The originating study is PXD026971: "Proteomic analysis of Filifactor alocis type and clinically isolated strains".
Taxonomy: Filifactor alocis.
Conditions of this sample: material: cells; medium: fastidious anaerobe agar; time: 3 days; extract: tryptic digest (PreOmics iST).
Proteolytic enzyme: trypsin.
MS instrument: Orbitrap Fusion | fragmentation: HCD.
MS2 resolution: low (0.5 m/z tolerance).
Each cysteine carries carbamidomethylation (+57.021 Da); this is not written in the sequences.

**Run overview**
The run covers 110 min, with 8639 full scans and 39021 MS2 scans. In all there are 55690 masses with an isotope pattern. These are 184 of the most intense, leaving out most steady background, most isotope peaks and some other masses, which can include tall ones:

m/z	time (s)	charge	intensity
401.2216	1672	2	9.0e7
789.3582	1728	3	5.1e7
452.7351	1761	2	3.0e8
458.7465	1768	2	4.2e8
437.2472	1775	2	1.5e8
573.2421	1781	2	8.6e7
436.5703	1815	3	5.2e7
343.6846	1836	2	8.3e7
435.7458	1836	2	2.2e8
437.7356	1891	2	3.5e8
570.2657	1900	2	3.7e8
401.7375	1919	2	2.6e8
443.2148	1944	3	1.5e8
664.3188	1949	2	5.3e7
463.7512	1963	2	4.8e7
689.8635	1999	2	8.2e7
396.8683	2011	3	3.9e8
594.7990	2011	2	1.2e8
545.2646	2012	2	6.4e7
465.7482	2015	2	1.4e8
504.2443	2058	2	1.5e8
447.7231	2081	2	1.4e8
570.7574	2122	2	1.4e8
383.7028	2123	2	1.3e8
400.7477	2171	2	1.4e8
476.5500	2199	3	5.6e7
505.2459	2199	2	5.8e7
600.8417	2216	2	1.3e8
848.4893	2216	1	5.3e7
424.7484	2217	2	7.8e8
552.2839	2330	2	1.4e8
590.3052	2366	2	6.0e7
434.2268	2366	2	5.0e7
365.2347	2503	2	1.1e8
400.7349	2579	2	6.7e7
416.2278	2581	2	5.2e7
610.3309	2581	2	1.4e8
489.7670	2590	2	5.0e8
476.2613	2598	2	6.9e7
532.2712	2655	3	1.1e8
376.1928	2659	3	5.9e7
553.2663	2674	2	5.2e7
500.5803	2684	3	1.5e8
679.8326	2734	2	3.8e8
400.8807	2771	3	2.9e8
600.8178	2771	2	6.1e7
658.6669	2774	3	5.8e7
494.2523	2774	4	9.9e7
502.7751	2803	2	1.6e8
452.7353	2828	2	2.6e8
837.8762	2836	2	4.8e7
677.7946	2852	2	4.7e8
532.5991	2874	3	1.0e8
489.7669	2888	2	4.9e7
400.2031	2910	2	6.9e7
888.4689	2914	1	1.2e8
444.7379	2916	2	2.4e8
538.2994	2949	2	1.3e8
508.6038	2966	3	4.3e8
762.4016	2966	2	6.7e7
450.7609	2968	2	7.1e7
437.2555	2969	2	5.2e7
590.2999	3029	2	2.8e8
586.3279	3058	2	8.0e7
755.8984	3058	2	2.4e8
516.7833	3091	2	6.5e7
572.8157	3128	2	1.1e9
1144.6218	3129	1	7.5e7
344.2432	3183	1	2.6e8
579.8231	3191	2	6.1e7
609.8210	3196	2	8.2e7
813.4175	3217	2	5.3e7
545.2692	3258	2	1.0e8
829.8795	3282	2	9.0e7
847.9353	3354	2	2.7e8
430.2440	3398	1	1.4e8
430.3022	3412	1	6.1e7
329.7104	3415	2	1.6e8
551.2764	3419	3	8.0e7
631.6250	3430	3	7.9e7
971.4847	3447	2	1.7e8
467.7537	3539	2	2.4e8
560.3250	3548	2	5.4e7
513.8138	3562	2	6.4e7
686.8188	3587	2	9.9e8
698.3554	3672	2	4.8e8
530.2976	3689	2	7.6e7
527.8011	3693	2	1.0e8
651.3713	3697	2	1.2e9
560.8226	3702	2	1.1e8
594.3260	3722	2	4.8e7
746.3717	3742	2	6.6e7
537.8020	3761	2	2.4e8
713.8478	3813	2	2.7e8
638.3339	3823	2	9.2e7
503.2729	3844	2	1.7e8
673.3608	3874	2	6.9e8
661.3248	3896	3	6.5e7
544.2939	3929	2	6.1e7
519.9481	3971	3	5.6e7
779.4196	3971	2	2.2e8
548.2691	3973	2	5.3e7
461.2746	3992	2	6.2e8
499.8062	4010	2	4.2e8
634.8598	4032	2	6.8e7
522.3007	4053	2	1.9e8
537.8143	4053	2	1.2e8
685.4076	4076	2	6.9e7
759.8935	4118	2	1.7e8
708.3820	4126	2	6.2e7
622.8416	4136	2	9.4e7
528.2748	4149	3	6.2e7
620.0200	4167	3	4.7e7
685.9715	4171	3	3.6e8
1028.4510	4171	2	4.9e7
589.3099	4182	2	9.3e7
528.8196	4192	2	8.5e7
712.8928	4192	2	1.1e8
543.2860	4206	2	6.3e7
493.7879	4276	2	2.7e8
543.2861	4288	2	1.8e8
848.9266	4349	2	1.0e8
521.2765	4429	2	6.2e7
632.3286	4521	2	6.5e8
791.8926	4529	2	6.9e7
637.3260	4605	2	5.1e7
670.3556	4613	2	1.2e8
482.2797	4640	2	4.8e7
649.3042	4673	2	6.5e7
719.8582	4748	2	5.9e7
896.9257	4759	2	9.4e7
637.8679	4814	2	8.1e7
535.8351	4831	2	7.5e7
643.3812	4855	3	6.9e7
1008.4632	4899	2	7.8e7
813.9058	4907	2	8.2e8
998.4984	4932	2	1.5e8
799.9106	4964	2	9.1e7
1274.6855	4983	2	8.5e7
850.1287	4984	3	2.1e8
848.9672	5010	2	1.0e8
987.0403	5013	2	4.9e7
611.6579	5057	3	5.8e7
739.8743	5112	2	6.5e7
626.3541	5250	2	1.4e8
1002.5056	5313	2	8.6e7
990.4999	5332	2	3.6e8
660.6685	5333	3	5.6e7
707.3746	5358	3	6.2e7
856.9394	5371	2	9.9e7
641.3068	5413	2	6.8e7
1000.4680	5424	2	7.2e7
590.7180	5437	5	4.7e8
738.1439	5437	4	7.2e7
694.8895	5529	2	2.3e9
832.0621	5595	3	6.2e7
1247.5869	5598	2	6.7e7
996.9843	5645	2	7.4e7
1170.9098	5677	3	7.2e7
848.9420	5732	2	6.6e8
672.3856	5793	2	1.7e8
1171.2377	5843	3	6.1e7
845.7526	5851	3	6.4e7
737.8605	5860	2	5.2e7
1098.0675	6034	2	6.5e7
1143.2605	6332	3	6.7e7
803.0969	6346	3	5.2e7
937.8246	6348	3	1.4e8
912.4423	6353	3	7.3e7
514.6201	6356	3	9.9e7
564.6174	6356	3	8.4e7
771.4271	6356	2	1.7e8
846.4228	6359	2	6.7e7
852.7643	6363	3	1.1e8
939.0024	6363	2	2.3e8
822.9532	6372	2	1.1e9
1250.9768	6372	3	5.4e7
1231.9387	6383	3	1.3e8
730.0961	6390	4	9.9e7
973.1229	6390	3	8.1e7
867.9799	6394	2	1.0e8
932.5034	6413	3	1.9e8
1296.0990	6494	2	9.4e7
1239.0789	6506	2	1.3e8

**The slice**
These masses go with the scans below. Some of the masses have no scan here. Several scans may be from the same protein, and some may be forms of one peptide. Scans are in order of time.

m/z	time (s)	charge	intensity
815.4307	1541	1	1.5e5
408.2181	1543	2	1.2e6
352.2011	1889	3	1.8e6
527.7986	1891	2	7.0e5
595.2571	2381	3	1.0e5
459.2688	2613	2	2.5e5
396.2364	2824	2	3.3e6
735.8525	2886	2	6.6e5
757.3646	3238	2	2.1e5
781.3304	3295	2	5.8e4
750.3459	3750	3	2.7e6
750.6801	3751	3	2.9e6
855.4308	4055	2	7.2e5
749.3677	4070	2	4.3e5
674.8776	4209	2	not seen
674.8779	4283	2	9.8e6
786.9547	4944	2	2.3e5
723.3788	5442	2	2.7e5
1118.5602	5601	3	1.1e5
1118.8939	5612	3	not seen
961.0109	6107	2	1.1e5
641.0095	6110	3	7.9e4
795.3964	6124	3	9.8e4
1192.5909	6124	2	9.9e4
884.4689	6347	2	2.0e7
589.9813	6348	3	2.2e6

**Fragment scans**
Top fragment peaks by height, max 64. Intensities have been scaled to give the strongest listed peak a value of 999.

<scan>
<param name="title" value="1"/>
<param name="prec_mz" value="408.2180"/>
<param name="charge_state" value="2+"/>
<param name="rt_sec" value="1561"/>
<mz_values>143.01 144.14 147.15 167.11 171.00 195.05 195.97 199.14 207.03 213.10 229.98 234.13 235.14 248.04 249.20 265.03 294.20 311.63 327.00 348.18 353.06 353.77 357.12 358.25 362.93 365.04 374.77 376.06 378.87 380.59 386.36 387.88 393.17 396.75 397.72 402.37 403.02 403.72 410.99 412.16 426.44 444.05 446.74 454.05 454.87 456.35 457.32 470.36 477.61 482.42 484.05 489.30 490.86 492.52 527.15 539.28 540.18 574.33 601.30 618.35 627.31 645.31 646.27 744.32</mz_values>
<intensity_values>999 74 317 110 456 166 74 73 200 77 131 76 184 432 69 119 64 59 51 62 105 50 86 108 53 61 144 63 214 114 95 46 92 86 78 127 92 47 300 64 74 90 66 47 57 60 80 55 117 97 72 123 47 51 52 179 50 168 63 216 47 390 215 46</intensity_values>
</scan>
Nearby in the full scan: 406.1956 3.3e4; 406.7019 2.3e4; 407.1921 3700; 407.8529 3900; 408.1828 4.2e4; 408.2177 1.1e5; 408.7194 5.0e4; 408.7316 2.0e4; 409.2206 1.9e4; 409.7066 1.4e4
First choice: AVAYYTK
Estimated confidence: 98%
Matched peaks:
- a2+, 143.01
- y1+, 147.15
- b2+, 171.00
- y2+, 248.04
- y3-H2O+, 393.17
- y3+, 410.99
- y3+ isotope, 412.16
- y4+, 574.33
- y5-H2O+, 627.31
- y5+, 645.31
- y5+ isotope, 646.27
- y6+, 744.32

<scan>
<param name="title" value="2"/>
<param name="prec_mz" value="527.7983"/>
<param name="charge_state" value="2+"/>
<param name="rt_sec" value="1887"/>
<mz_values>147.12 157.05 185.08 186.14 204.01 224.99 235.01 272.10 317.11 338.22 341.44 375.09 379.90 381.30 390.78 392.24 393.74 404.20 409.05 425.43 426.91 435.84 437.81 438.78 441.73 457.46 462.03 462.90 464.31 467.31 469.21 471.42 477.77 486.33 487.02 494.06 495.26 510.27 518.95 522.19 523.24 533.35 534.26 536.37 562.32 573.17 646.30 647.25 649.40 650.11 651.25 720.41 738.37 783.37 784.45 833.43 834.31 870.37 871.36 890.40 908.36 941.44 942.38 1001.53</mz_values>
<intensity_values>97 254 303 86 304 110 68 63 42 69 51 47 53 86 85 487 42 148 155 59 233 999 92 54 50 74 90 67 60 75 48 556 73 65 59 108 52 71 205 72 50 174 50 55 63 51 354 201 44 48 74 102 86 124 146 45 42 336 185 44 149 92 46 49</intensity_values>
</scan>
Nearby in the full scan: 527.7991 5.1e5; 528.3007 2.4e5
First choice: LASHIESLGK
Estimated confidence: 99%
Matched peaks:
- y1+, 147.12
- a2+, 157.05
- b2+, 185.08
- y2+, 204.01
- b3+, 272.10
- y3+, 317.11
- y7++, 392.24
- y4+, 404.20
- b4+, 409.05
- y8++, 435.84
- y9++, 471.42
- precursor-H2O++, 518.95
- b5+, 522.19
- y5+, 533.35
- y5+ isotope, 534.26
- y6+, 646.30
- b6+, 651.25
- b7+, 738.37
- y7+, 783.37
- b8-H2O+, 833.43
- y8+, 870.37
- y8+ isotope, 871.36
- b9-H2O+, 890.40
- b9+, 908.36
- y9+, 941.44
- y9+ isotope, 942.38

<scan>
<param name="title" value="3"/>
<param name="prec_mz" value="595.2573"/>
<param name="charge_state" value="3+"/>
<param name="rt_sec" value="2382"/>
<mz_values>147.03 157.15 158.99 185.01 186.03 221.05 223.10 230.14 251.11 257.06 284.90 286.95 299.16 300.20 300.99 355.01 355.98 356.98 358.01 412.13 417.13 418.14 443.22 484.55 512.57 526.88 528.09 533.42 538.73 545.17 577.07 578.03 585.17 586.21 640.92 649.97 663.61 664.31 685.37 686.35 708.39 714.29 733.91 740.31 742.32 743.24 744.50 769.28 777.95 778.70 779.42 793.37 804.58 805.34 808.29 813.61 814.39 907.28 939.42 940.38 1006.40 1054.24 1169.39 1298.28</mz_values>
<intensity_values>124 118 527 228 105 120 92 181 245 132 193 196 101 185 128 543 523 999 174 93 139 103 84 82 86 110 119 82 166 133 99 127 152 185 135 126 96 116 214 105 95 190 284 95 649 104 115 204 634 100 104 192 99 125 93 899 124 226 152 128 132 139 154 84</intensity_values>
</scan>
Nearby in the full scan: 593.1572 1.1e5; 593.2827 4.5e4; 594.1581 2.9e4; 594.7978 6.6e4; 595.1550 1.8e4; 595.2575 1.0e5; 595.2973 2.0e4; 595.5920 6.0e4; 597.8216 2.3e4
First choice: no reliable match

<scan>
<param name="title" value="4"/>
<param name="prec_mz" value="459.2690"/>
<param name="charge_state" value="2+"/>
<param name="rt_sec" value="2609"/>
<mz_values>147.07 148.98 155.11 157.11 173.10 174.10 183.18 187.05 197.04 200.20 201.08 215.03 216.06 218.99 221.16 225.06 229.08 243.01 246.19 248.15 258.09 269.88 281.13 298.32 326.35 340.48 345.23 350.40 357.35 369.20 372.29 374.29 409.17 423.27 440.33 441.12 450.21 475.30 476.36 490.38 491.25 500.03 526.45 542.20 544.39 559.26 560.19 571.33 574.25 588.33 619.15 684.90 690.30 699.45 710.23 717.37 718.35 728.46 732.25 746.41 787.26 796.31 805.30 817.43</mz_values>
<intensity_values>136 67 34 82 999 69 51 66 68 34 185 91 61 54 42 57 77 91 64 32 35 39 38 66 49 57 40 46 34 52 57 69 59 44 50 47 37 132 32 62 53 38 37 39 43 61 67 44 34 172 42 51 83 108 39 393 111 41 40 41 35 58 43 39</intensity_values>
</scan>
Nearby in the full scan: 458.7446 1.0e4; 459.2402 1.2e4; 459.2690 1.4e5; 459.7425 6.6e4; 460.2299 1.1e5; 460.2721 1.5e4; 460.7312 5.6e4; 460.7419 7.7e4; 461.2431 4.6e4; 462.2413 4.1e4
First choice: TVEITNLK
Estimated confidence: 99%
Matched peaks:
- y1+, 147.07
- a2+, 173.10
- b2+, 201.08
- y3+, 374.29
- y4+, 475.30
- y4+ isotope, 476.36
- b5+, 544.39
- y5-NH3+, 571.33
- y5+, 588.33
- y6-H2O+, 699.45
- y6+, 717.37
- y6+ isotope, 718.35

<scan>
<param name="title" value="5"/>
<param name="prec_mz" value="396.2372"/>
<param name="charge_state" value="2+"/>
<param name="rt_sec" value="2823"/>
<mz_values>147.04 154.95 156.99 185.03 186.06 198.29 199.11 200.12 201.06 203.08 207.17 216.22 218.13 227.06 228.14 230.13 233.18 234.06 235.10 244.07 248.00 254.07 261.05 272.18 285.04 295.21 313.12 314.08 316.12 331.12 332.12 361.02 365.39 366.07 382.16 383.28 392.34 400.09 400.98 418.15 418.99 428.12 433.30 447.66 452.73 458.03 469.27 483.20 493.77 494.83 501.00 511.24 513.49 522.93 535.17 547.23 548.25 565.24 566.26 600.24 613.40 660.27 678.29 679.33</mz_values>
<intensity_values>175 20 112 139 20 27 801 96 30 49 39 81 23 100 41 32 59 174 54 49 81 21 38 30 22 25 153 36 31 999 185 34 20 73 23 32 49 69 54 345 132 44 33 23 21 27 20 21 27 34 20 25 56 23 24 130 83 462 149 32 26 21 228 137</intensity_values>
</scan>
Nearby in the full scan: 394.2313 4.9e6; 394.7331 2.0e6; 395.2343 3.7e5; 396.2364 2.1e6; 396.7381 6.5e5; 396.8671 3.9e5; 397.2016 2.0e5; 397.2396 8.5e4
First choice: ILFSPSK
Estimated confidence: 99%
Matched peaks:
- y1+, 147.04
- a2+, 199.11
- b2+, 227.06
- y2+, 234.06
- y3-H2O+, 313.12
- y3+, 331.12
- y4+, 418.15
- y4+ isotope, 418.99
- y5-H2O+, 547.23
- y5+, 565.24
- y5+ isotope, 566.26
- y6-H2O+, 660.27
- y6+, 678.29

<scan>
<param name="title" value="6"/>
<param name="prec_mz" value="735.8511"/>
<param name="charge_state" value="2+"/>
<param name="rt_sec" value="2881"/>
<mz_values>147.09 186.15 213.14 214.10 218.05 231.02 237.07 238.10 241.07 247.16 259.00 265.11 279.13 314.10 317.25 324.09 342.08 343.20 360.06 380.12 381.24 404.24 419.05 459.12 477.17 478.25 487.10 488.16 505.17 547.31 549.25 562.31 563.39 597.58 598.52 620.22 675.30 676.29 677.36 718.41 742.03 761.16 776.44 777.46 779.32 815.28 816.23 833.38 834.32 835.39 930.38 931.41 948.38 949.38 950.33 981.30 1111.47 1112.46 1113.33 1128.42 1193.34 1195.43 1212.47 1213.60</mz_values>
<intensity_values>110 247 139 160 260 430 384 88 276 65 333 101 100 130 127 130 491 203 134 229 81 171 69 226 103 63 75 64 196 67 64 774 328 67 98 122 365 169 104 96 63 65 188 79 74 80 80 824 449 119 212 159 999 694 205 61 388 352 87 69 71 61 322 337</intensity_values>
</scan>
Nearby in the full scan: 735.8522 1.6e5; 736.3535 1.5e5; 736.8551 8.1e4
First choice: EETYDGTIGTSVAK
Estimated confidence: 99%
Matched peaks:
- y1+, 147.09
- y2+, 218.05
- a2+, 231.02
- b2-H2O+, 241.07
- b2+, 259.00
- y3+, 317.25
- b3-H2O+, 342.08
- b3+, 360.06
- y4+, 404.24
- y5-H2O+, 487.10
- y5+, 505.17
- y11-H2O++, 547.31
- y6+, 562.31
- y6+ isotope, 563.39
- b5-H2O+, 620.22
- y7+, 675.30
- y7+ isotope, 676.29
- y8+, 776.44
- y8+ isotope, 777.46
- y9-H2O+, 815.28
- y9+, 833.38
- y9+ isotope, 834.32
- y10-H2O+, 930.38
- y10+, 948.38
- y10+ isotope, 949.38
- y11+, 1111.47
- y12-NH3+, 1195.43
- y12+, 1212.47

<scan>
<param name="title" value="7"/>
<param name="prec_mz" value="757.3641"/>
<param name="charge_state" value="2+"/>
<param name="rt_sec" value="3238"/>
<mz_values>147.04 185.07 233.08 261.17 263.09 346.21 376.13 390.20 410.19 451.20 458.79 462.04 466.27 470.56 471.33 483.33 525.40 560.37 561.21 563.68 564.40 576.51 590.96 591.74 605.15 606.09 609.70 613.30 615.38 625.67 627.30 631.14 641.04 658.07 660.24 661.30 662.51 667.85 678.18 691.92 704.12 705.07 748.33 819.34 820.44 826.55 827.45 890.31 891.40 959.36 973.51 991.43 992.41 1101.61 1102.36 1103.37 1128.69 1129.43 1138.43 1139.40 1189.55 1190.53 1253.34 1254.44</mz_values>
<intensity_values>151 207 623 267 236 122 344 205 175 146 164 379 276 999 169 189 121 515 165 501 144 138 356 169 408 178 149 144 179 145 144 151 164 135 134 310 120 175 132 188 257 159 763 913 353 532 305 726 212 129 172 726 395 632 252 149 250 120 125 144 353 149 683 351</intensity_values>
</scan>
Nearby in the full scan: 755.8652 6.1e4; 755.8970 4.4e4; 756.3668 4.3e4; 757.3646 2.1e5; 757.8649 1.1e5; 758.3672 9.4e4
First choice: IFDM[+15.9949]TAASTGLNEK
Estimated confidence: 99%
Matched peaks:
- y1+, 147.04
- a2+, 233.08
- b2+, 261.17
- b3+, 376.13
- y3+, 390.20
- y8++, 410.19
- y5+, 560.37
- y5+ isotope, 561.21
- y12++, 627.30
- y6+, 661.30
- y13-H2O++, 691.92
- y8+, 819.34
- y8+ isotope, 820.44
- y9+, 890.31
- y9+ isotope, 891.40
- y10+, 991.43
- y10+ isotope, 992.41
- y11+, 1138.43
- y12+, 1253.34
- y12+ isotope, 1254.44

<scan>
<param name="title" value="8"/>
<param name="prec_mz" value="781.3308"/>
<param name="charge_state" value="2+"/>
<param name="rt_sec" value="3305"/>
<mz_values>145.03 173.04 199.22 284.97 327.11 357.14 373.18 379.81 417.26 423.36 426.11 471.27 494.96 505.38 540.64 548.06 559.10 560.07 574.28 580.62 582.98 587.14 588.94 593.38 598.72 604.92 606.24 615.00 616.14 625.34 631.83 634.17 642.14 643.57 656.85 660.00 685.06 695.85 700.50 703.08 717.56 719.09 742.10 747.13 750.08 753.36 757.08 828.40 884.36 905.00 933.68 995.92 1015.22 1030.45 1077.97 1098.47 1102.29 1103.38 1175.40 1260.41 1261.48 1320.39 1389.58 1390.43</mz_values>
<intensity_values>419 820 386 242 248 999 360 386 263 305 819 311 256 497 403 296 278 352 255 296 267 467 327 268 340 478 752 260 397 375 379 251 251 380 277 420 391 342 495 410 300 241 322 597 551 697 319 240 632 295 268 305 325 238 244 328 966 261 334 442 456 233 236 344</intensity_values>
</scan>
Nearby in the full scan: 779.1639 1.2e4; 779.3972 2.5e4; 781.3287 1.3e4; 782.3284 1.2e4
First choice: TAESASMMFTDQDK
Estimated confidence: 99%
Matched peaks:
- a2+, 145.03
- b2+, 173.04
- y10++, 587.14
- y5+, 606.24
- y6+, 753.36
- y7+, 884.36
- y8+, 1015.22
- y9+, 1102.29
- y9+ isotope, 1103.38
- y11+, 1260.41
- y12+, 1389.58

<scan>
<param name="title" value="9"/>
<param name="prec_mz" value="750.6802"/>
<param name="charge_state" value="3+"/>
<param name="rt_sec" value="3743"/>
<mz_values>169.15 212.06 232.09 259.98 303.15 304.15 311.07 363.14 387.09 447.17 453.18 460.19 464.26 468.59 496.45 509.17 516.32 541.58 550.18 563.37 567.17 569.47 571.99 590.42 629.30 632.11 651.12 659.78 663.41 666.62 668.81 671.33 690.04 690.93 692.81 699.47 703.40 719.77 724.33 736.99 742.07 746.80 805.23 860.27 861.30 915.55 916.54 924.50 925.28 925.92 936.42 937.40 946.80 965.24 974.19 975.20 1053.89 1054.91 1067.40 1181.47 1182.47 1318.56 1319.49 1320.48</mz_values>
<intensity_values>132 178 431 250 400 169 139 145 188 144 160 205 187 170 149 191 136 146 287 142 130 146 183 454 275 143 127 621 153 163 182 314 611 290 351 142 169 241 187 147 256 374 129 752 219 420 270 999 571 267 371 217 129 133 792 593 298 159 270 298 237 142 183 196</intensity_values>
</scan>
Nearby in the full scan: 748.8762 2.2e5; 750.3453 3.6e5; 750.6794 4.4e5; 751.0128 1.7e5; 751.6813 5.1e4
First choice: AACVEGETIHNMPFEVTSEK isolated at M+1
Estimated confidence: 99%
Matched peaks:
- b3+, 303.15
- y3+, 363.14
- y4-NH3+, 447.17
- y4+, 464.26
- y5+, 563.37
- y11++, 659.78
- y15++, 860.27
- y16-H2O++, 915.55
- y16++, 924.50
- y8+, 936.42
- y8+ isotope, 937.40
- y17++, 974.19
- y18++, 1053.89
- y9+, 1067.40
- y10+, 1181.47
- y11+, 1318.56

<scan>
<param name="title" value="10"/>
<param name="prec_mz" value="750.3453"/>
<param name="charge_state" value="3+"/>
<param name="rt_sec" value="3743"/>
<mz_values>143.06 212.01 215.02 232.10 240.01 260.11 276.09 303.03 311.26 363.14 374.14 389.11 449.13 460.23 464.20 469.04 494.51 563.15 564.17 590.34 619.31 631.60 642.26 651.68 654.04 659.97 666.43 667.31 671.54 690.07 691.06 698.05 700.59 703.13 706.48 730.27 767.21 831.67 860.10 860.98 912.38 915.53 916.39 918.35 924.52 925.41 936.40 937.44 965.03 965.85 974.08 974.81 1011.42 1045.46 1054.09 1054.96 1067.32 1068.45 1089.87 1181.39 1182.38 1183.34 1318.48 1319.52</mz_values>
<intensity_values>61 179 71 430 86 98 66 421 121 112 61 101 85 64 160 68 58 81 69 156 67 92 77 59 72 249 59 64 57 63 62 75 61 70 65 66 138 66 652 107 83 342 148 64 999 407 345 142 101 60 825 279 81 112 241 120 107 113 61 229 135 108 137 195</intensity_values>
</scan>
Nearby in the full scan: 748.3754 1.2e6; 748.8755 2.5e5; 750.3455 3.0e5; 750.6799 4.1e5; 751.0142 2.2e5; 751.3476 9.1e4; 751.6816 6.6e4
First choice: AACVEGETIHNMPFEVTSEK
Estimated confidence: 99%
Matched peaks:
- b2+, 143.06
- y2+, 276.09
- b3+, 303.03
- y3+, 363.14
- a4+, 374.14
- y4+, 464.20
- y5+, 563.15
- y11++, 659.97
- y18+++, 703.13
- y13++, 767.21
- y15++, 860.10
- y16-H2O++, 915.53
- y8-H2O+, 918.35
- y16++, 924.52
- y8+, 936.40
- y8+ isotope, 937.44
- y17-H2O++, 965.03
- y17++, 974.08
- y18-NH3++ or y18-H2O++, 1045.46
- y18++, 1054.09
- y9+, 1067.32
- b10+, 1068.45
- y10+, 1181.39
- y11+, 1318.48

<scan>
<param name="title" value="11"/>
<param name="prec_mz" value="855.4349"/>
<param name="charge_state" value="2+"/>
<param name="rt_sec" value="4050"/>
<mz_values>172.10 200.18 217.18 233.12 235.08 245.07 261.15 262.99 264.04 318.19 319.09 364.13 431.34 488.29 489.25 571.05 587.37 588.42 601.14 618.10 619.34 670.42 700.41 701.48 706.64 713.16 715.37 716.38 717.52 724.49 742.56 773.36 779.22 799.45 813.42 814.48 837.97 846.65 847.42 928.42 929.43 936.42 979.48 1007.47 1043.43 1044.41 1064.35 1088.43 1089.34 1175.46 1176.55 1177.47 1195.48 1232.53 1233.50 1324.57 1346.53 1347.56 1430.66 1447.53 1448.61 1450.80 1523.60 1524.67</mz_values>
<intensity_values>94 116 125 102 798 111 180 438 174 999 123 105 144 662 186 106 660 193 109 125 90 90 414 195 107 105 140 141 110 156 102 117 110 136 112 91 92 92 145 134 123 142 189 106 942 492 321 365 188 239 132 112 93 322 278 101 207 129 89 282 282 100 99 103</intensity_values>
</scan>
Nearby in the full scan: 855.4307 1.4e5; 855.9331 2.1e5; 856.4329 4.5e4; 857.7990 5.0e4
First choice: YVTNGSCDIIVGIGGGK
Estimated confidence: 99%
Matched peaks:
- a2+, 235.08
- b2-H2O+, 245.07
- y3+, 261.15
- b2+, 262.99
- y4+, 318.19
- b3+, 364.13
- y5+, 431.34
- y6+, 488.29
- y6+ isotope, 489.25
- y7+, 587.37
- y7+ isotope, 588.42
- y8+, 700.41
- y8+ isotope, 701.48
- y15++, 724.49
- y9+, 813.42
- precursor-H2O++, 846.65
- y10+, 928.42
- y11+, 1088.43
- y11+ isotope, 1089.34
- y12+, 1175.46
- y12+ isotope, 1176.55
- y13+, 1232.53
- y13+ isotope, 1233.50
- y14+, 1346.53
- y14+ isotope, 1347.56
- y15-NH3+, 1430.66
- y15+, 1447.53
- y15+ isotope, 1448.61

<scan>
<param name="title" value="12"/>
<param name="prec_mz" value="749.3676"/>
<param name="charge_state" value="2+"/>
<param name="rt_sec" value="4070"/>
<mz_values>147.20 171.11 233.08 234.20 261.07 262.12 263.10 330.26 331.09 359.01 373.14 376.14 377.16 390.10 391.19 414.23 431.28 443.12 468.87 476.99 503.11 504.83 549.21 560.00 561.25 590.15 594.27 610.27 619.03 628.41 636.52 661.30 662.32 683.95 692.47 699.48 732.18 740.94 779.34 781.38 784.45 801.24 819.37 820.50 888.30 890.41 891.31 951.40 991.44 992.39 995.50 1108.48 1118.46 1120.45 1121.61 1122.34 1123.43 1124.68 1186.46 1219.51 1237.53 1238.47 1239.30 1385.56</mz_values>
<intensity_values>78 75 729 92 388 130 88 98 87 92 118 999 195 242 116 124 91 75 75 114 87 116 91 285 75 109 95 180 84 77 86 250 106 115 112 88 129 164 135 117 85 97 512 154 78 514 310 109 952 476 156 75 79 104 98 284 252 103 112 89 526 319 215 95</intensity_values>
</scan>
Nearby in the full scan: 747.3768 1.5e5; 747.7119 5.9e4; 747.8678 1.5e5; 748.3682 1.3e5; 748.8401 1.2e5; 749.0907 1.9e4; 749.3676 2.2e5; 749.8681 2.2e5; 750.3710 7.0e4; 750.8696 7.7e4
Compared with scan 7, the neutral mass is about 15.99 Da lighter. The peaks in common include scan 7's b2+, b3+, y1+, y3+, y8+, y9+ and y10+. Shifted by that mass: scan 7's y12+ to 1237.53.
First choice: IFDMTAASTGLNEK
Estimated confidence: 99%
Matched peaks:
- y1+, 147.20
- a2+, 233.08
- b2+, 261.07
- y3-NH3+, 373.14
- b3+, 376.14
- b3+ isotope, 377.16
- y3+, 390.10
- y4+, 503.11
- b5-H2O+, 590.15
- y6+ or b6-H2O+, 661.30
- y13-H2O++, 683.95
- y8+, 819.37
- y8+ isotope, 820.50
- y9+, 890.41
- y9+ isotope, 891.31
- y10+, 991.44
- y10+ isotope, 992.39
- b10+, 995.50
- b11+, 1108.48
- y12-H2O+, 1219.51
- y12+, 1237.53
- y12+ isotope, 1238.47

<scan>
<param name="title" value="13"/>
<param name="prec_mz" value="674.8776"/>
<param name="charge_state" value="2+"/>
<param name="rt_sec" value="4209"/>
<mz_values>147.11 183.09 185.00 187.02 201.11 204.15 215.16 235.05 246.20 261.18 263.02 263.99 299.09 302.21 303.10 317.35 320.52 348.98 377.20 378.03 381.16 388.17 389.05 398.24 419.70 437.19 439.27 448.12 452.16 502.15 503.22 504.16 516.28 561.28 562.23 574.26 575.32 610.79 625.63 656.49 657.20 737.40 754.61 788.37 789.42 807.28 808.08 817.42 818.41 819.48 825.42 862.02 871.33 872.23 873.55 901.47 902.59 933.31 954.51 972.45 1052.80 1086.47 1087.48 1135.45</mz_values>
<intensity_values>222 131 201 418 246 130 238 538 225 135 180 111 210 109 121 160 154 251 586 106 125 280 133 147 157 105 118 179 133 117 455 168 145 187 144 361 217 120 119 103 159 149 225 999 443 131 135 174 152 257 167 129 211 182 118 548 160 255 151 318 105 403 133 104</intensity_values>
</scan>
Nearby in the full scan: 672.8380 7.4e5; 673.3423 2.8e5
First choice: VYNALLTADALGK
Estimated confidence: 99%
Matched peaks:
- y1+, 147.11
- y2-NH3+, 187.02
- y2+, 204.15
- a2+, 235.05
- b2+, 263.02
- y3-H2O+, 299.09
- b3+, 377.20
- b3+ isotope, 378.03
- y4+, 388.17
- b4+, 448.12
- y5+, 503.22
- y5+ isotope, 504.16
- b5+, 561.28
- y6+, 574.26
- y8+, 788.37
- y8+ isotope, 789.42
- y9+, 901.47
- y9+ isotope, 902.59
- y10-H2O+, 954.51
- y10+, 972.45
- y11+, 1086.47
- y11+ isotope, 1087.48

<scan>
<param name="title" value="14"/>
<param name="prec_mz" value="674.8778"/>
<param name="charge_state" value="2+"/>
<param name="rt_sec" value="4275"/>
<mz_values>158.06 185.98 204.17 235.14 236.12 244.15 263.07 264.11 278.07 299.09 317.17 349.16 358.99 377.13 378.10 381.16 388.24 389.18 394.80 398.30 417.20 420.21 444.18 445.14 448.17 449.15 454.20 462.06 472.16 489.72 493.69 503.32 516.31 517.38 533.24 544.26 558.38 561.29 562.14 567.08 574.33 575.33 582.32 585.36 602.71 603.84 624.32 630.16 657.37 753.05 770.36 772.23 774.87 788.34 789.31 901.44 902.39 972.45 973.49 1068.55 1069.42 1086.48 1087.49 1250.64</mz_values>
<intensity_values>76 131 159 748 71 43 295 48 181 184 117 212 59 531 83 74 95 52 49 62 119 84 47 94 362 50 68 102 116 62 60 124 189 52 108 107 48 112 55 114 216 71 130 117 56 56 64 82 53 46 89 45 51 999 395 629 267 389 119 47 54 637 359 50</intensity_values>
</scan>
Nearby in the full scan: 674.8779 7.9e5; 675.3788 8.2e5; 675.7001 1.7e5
Same precursor as scan 13. Recurring here: scan 13's y2+, y4+, y5+, y6+, y8+, y9+, y10+ and y11+.
First choice: VYNALLTADALGK
Estimated confidence: 99%
Matched peaks:
- y2-H2O+, 185.98
- y2+, 204.17
- a2+, 235.14
- b2+, 263.07
- y3-H2O+, 299.09
- y3+, 317.17
- a3+, 349.16
- b3-H2O+, 358.99
- b3+, 377.13
- b3+ isotope, 378.10
- y4+, 388.24
- y8++, 394.80
- a4+, 420.21
- b4+, 448.17
- b4+ isotope, 449.15
- y5+, 503.32
- a5+, 533.24
- b5-NH3+, 544.26
- b5+, 561.29
- b5+ isotope, 562.14
- y6+, 574.33
- y6+ isotope, 575.33
- y8-H2O+, 770.36
- y8+, 788.34
- y8+ isotope, 789.31
- y9+, 901.44
- y9+ isotope, 902.39
- y10+, 972.45
- y10+ isotope, 973.49
- y11-H2O+, 1068.55
- y11-NH3+, 1069.42
- y11+, 1086.48
- y11+ isotope, 1087.49

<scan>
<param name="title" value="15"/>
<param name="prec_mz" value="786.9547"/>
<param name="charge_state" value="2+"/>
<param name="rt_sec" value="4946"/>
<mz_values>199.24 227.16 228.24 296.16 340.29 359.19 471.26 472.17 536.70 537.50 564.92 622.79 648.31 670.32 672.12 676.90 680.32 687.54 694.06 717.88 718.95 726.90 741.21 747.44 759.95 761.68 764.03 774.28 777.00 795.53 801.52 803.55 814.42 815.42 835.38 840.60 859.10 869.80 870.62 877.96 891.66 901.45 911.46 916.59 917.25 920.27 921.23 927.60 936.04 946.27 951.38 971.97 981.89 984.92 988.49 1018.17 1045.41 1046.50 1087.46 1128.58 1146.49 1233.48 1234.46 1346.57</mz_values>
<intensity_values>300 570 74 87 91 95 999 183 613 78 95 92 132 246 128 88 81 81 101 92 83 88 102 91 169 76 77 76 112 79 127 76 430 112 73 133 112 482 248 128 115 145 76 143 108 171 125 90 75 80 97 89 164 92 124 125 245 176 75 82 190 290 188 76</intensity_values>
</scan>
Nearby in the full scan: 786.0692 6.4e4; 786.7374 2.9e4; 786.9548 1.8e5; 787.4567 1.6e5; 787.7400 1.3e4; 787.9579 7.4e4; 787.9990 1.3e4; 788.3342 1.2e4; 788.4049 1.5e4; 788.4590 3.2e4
First choice: LLLSTGSSPFVPNIK
Estimated confidence: 99%
Matched peaks:
- a2+, 199.24
- b2+, 227.16
- b3+, 340.29
- y4+, 471.26
- y4+ isotope, 472.17
- b7+, 672.12
- b8-H2O+, 741.21
- y7+, 814.42
- y7+ isotope, 815.42
- y8+, 901.45
- y9+, 988.49
- y10+, 1045.41
- y10+ isotope, 1046.50
- y11-H2O+, 1128.58
- y11+, 1146.49
- y12+, 1233.48
- y12+ isotope, 1234.46
- y13+, 1346.57

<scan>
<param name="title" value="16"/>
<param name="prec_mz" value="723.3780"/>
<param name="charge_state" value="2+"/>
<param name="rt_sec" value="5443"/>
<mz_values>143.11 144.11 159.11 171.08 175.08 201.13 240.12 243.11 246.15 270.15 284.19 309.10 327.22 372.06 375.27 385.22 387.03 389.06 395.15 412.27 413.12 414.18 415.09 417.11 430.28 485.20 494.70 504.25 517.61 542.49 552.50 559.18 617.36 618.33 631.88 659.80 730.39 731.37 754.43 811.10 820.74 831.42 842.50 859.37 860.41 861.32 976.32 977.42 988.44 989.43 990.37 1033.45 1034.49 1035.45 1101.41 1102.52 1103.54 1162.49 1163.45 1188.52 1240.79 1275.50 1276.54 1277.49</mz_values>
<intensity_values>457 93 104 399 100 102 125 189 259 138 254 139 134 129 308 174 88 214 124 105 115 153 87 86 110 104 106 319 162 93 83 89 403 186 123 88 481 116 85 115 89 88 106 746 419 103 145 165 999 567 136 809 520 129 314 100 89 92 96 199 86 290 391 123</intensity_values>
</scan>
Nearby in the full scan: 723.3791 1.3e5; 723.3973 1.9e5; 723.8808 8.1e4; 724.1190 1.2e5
First choice: GISSLEELIEEAR
Estimated confidence: 99%
Matched peaks:
- a2+, 143.11
- b2+, 171.08
- y1+, 175.08
- b3-H2O+, 240.12
- y2+, 246.15
- b4-H2O+, 327.22
- y3+, 375.27
- a5+ or y7++, 430.28
- y8++, 494.70
- y4+, 504.25
- y5+, 617.36
- y5+ isotope, 618.33
- y6+, 730.39
- y6+ isotope, 731.37
- y7+, 859.37
- y7+ isotope, 860.41
- y8+, 988.44
- y8+ isotope, 989.43
- y9+, 1101.41
- y9+ isotope, 1102.52
- y10+, 1188.52
- y11+, 1275.50

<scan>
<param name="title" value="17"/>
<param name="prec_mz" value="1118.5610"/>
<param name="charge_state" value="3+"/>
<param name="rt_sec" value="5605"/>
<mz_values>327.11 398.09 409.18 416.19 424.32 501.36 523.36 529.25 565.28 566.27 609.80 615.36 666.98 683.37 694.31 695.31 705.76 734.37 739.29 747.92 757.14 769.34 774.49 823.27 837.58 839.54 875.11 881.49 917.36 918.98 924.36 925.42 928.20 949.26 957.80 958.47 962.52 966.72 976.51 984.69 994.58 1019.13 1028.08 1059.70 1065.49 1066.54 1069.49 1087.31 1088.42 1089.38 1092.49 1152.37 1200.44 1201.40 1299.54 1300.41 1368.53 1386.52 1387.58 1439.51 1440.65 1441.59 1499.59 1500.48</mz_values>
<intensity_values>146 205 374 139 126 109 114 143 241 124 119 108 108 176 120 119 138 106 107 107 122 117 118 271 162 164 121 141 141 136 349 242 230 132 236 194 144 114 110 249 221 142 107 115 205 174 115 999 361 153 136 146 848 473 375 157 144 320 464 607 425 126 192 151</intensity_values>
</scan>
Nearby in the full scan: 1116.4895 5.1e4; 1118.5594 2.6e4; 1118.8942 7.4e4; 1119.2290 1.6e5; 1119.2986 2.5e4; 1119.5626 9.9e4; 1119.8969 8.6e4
First choice: KPVVVCPTIASTDAPCSALSVLYTEEGVFDK
Estimated confidence: 99%
Matched peaks:
- y3+, 409.18
- b4+, 424.32
- b5+, 523.36
- y5+, 565.28
- b6+, 683.37
- y6+, 694.31
- b15++, 769.34
- y7+, 823.27
- b8+, 881.49
- b18-H2O++, 918.98
- y8+, 924.36
- y8+ isotope, 925.42
- b18++, 928.20
- y17++, 957.80
- b9-H2O+, 976.51
- b9+, 994.58
- b20-H2O++, 1019.13
- b20++, 1028.08
- b10+, 1065.49
- b10+ isotope, 1066.54
- y9+, 1087.31
- y9+ isotope, 1088.42
- b11+, 1152.37
- y10+, 1200.44
- y10+ isotope, 1201.40
- y11+, 1299.54
- y11+ isotope, 1300.41
- b13+ or y12-H2O+, 1368.53
- y12+, 1386.52
- b14+, 1439.51
- b14+ isotope, 1440.65
- y13+, 1499.59
- y13+ isotope, 1500.48

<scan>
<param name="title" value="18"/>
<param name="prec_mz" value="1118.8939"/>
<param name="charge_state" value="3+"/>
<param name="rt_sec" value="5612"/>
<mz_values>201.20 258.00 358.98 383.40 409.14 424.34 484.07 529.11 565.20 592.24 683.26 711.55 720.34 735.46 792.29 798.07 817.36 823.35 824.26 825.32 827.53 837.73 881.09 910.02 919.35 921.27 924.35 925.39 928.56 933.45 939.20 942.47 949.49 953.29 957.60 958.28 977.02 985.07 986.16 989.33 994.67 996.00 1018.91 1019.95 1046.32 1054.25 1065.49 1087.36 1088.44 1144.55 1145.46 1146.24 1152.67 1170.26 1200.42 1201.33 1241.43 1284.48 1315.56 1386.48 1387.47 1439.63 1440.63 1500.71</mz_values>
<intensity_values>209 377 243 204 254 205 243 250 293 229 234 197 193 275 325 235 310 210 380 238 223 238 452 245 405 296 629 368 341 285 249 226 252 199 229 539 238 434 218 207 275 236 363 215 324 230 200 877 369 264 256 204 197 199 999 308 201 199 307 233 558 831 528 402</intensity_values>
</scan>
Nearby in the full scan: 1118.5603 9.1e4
First choice: KPVVVCPTIASTDAPCSALSVLYTEEGVFDK isolated at M+1
Estimated confidence: 90%
Matched peaks:
- y3+, 409.14
- y5+, 565.20
- b6+, 683.26
- b14++, 720.34
- y7+, 823.35
- y8+, 924.35
- y8+ isotope, 925.39
- y17++, 958.28
- b20-H2O++, 1018.91
- b10+, 1065.49
- y9+, 1087.36
- y9+ isotope, 1088.44
- b11+, 1152.67
- y10+, 1200.42
- y10+ isotope, 1201.33
- y12+, 1386.48
- b14+, 1439.63
- b14+ isotope, 1440.63

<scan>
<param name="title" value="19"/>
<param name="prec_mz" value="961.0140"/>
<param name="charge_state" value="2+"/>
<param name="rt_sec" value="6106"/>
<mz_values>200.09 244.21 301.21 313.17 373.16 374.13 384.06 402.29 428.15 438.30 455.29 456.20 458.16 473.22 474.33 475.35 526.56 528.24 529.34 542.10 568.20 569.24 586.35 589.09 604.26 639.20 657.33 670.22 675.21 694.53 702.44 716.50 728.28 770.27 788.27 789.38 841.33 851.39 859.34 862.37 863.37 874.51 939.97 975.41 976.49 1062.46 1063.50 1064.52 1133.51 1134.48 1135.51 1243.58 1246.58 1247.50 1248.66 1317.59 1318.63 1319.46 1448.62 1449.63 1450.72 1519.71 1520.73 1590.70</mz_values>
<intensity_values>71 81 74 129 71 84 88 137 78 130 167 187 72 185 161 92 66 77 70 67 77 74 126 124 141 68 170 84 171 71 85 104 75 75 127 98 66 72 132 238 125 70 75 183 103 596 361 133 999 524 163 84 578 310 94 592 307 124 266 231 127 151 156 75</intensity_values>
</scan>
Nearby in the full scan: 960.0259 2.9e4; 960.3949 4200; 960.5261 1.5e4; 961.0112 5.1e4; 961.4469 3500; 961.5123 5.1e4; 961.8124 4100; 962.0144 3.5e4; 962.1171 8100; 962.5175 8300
First choice: TTQAAMALASLCLDTLLK
Estimated confidence: 99%
Matched peaks:
- b3-H2O+, 313.17
- y3+, 373.16
- a4+, 374.13
- b4-H2O+, 384.06
- b4+, 402.29
- b5-NH3+ or y4-H2O+, 456.20
- b5+, 473.22
- b6+, 604.26
- b7-H2O+, 657.33
- b7+, 675.21
- y6+, 702.44
- b8-H2O+, 770.27
- b8+, 788.27
- b9-H2O+, 841.33
- b9+, 859.34
- y7+, 862.37
- y7+ isotope, 863.37
- y8+, 975.41
- y8+ isotope, 976.49
- y9+, 1062.46
- y9+ isotope, 1063.50
- y10+, 1133.51
- y10+ isotope, 1134.48
- y11+, 1246.58
- y11+ isotope, 1247.50
- y12+, 1317.59
- y12+ isotope, 1318.63
- y13+, 1448.62
- y13+ isotope, 1449.63
- y14+, 1519.71
- y15+, 1590.70

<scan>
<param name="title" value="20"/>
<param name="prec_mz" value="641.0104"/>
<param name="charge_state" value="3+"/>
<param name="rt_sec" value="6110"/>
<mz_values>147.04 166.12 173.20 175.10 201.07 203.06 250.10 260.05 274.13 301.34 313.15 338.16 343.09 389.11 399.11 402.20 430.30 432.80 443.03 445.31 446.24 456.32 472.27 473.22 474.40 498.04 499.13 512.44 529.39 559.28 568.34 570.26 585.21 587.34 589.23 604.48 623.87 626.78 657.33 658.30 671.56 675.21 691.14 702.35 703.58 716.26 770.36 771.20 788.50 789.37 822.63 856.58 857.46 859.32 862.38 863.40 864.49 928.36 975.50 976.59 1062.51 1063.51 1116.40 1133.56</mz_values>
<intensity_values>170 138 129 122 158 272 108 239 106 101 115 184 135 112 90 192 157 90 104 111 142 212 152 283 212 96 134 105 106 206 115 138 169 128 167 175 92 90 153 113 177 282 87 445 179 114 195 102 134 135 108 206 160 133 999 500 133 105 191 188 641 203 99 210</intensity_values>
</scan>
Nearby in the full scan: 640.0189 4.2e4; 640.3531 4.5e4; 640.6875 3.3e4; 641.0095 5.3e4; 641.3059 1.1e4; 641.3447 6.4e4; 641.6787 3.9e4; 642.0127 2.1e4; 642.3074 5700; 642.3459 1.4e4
Same neutral mass as scan 19, at another charge and at about the same time. The peaks in common include scan 19's b5+, b7+, b9+, y6+, y7+, y8+, y9+ and y10+.
First choice: TTQAAMALASLCLDTLLK
Estimated confidence: 99%
Matched peaks:
- y1+, 147.04
- a2+, 175.10
- b2+, 203.06
- y2+, 260.05
- b4+, 402.20
- b9++, 430.30
- b5+, 473.22
- y5+, 589.23
- y11++, 623.87
- b7+, 675.21
- y6+, 702.35
- b8-H2O+, 770.36
- b8-H2O+ isotope, 771.20
- b9+, 859.32
- y7+, 862.38
- y7+ isotope, 863.40
- b10-H2O+, 928.36
- y8+, 975.50
- y9+, 1062.51
- y9+ isotope, 1063.51
- y10+, 1133.56

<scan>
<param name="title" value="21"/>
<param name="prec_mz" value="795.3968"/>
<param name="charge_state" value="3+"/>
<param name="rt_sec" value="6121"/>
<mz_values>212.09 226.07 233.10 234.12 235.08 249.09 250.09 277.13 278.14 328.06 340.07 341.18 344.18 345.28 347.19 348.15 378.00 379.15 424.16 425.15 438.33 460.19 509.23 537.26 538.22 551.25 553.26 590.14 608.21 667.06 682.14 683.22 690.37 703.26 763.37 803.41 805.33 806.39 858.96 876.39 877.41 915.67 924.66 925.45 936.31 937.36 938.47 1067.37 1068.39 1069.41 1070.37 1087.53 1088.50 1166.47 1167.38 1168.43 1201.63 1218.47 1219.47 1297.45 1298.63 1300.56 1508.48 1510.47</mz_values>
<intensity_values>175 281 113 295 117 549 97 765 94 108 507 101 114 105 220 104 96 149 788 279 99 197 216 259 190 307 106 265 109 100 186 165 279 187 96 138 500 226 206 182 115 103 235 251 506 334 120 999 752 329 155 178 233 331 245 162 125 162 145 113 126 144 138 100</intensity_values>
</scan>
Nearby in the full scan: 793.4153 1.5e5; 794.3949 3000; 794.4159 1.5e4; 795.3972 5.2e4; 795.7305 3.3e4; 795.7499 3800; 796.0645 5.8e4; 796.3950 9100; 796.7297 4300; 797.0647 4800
First choice: YLFLPQNPNMVMMDTEIISK
Estimated confidence: 99%
Matched peaks:
- y2+, 234.12
- a2+, 249.09
- b2+, 277.13
- y3+, 347.19
- b3+, 424.16
- b3+ isotope, 425.15
- y4+, 460.19
- a4+, 509.23
- b4+, 537.26
- y6+, 690.37
- y7+, 805.33
- y7+ isotope, 806.39
- b7+, 876.39
- b7+ isotope, 877.41
- y16++, 924.66
- y8+, 936.31
- y8+ isotope, 937.36
- y9+, 1067.37
- y9+ isotope, 1068.39
- b9+, 1087.53
- y10+, 1166.47
- y10+ isotope, 1167.38
- b10+, 1218.47
- b10+ isotope, 1219.47
- y11+, 1297.45
- b11-NH3+, 1300.56

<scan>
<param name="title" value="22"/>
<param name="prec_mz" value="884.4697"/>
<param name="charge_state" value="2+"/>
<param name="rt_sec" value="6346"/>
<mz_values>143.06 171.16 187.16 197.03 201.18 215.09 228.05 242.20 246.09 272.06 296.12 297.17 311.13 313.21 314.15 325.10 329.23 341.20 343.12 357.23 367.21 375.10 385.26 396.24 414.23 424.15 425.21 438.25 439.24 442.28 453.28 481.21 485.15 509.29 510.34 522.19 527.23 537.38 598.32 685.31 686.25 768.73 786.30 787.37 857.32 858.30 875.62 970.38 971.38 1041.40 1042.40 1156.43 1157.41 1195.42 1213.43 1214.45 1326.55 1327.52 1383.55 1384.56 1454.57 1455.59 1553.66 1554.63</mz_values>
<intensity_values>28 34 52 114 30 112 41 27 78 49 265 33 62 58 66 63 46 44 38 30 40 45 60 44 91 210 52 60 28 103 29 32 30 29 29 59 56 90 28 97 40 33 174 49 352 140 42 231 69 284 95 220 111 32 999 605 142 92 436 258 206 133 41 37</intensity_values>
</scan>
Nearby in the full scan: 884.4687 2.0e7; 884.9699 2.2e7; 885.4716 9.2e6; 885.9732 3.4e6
First choice: LTVAGIGDALATYFEAR
Estimated confidence: 99%
Matched peaks:
- a2+, 187.16
- b2-H2O+, 197.03
- b2+, 215.09
- y2-H2O+, 228.05
- y2+, 246.09
- b3-H2O+, 296.12
- b3+, 314.15
- a4+, 357.23
- b4-H2O+, 367.21
- y3+, 375.10
- b4+, 385.26
- a5+, 414.23
- b5-H2O+, 424.15
- b5-H2O+ isotope, 425.21
- b5+, 442.28
- y4+, 522.19
- a6+, 527.23
- y5+, 685.31
- y5+ isotope, 686.25
- y6+, 786.30
- y6+ isotope, 787.37
- y7+, 857.32
- y7+ isotope, 858.30
- y8+, 970.38
- y8+ isotope, 971.38
- y9+, 1041.40
- y9+ isotope, 1042.40
- y10+, 1156.43
- y10+ isotope, 1157.41
- y11-H2O+, 1195.42
- y11+, 1213.43
- y11+ isotope, 1214.45
- y12+, 1326.55
- y12+ isotope, 1327.52
- y13+, 1383.55
- y13+ isotope, 1384.56
- y14+, 1454.57
- y14+ isotope, 1455.59
- y15+, 1553.66
- y15+ isotope, 1554.63

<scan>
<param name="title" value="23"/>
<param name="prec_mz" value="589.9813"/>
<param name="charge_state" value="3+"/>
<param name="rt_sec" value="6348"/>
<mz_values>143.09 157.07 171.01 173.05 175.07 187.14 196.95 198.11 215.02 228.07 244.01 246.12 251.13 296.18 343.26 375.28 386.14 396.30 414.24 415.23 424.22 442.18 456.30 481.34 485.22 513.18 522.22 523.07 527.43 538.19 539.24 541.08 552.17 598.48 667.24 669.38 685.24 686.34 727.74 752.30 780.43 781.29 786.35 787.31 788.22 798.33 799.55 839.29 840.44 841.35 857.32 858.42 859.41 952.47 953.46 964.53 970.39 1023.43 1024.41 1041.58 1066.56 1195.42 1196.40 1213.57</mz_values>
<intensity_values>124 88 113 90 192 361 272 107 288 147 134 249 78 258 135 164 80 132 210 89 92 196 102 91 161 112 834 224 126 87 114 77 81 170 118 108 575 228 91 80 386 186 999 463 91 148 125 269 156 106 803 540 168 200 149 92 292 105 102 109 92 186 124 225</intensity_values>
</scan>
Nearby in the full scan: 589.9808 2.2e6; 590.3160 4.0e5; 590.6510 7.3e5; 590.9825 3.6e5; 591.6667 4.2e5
The same neutral mass as scan 22, at another charge and at about the same time. Shared peaks include scan 22's y3+, y4+, y5+, y6+, y7+, y8+, y9+ and y11+.
First choice: LTVAGIGDALATYFEAR
Estimated confidence: 99%
Matched peaks:
- y1-H2O+, 157.07
- y1+, 175.07
- a2+, 187.14
- b2+, 215.02
- y2-H2O+, 228.07
- y2+, 246.12
- b3-H2O+, 296.18
- y5++, 343.26
- y3+, 375.28
- a5+, 414.24
- b5-H2O+, 424.22
- b5+, 442.18
- b10++, 456.30
- y4+, 522.22
- y4+ isotope, 523.07
- y5-H2O+, 667.24
- y5+, 685.24
- y5+ isotope, 686.34
- y14++, 727.74
- y6+, 786.35
- y6+ isotope, 787.31
- b9+, 798.33
- y7+, 857.32
- y7+ isotope, 858.42
- y8-H2O+, 952.47
- y8-H2O+ isotope, 953.46
- b11-H2O+, 964.53
- y8+, 970.39
- y9-H2O+, 1023.43
- y9+, 1041.58
- y11+, 1213.57

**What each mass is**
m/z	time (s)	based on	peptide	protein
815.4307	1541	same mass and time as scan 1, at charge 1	AVAYYTK	Glycerol dehydrogenase (D6GPQ3)
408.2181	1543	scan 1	AVAYYTK	Glycerol dehydrogenase (D6GPQ3)
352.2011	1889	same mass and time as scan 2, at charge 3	LASHIESLGK	Glycerol dehydrogenase (D6GPQ3)
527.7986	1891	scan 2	LASHIESLGK	Glycerol dehydrogenase (D6GPQ3)
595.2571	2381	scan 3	not assigned	-
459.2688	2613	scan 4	TVEITNLK	Pyridine nucleotide-disulfide oxidoreductase (D6GSW4)
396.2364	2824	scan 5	ILFSPSK	Glycerol dehydrogenase (D6GPQ3)
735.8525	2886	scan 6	EETYDGTIGTSVAK	Pyridine nucleotide-disulfide oxidoreductase (D6GSW4)
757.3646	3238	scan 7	IFDM[+15.9949]TAASTGLNEK	Pyridine nucleotide-disulfide oxidoreductase (D6GSW4)
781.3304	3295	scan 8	TAESASMMFTDQDK	Pyridine nucleotide-disulfide oxidoreductase (D6GSW4)
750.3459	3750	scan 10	AACVEGETIHNMPFEVTSEK	Glycerol dehydrogenase (D6GPQ3)
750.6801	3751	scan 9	AACVEGETIHNMPFEVTSEK isolated at M+1	Glycerol dehydrogenase (D6GPQ3)
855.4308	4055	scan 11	YVTNGSCDIIVGIGGGK	Glycerol dehydrogenase (D6GPQ3)
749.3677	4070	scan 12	IFDMTAASTGLNEK	Pyridine nucleotide-disulfide oxidoreductase (D6GSW4)
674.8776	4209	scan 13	VYNALLTADALGK	Glycerol dehydrogenase (D6GPQ3)
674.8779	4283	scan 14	VYNALLTADALGK	Glycerol dehydrogenase (D6GPQ3)
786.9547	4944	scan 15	LLLSTGSSPFVPNIK	Pyridine nucleotide-disulfide oxidoreductase (D6GSW4)
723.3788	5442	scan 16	GISSLEELIEEAR	Pyridine nucleotide-disulfide oxidoreductase (D6GSW4)
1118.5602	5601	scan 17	KPVVVCPTIASTDAPCSALSVLYTEEGVFDK	Glycerol dehydrogenase (D6GPQ3)
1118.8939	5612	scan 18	KPVVVCPTIASTDAPCSALSVLYTEEGVFDK isolated at M+1	Glycerol dehydrogenase (D6GPQ3)
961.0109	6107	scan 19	TTQAAMALASLCLDTLLK	Glycerol dehydrogenase (D6GPQ3)
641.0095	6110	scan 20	TTQAAMALASLCLDTLLK	Glycerol dehydrogenase (D6GPQ3)
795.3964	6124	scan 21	YLFLPQNPNMVMMDTEIISK	Glycerol dehydrogenase (D6GPQ3)
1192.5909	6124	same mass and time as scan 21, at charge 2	YLFLPQNPNMVMMDTEIISK	Glycerol dehydrogenase (D6GPQ3)
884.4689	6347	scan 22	LTVAGIGDALATYFEAR	Glycerol dehydrogenase (D6GPQ3)
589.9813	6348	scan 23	LTVAGIGDALATYFEAR	Glycerol dehydrogenase (D6GPQ3)

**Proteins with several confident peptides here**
- Scans 1, 2, 5, 9, 10, 11, 13, 14, 17, 18, 19, 20, 21, 22 and 23: 10 peptides of Glycerol dehydrogenase (HMPREF0389_00676, D6GPQ3). These scans cover residues 4-10, 21-30, 80-96, 103-160, 165-181, 196-213 and 329-361 of its 369 residues.
- Scans 4, 6, 7, 8, 12, 15 and 16: 6 peptides of Pyridine nucleotide-disulfide oxidoreductase (HMPREF0389_01201, D6GSW4). These scans cover residues 89-96, 108-122, 318-345, 553-566 and 756-768 of its 816 residues.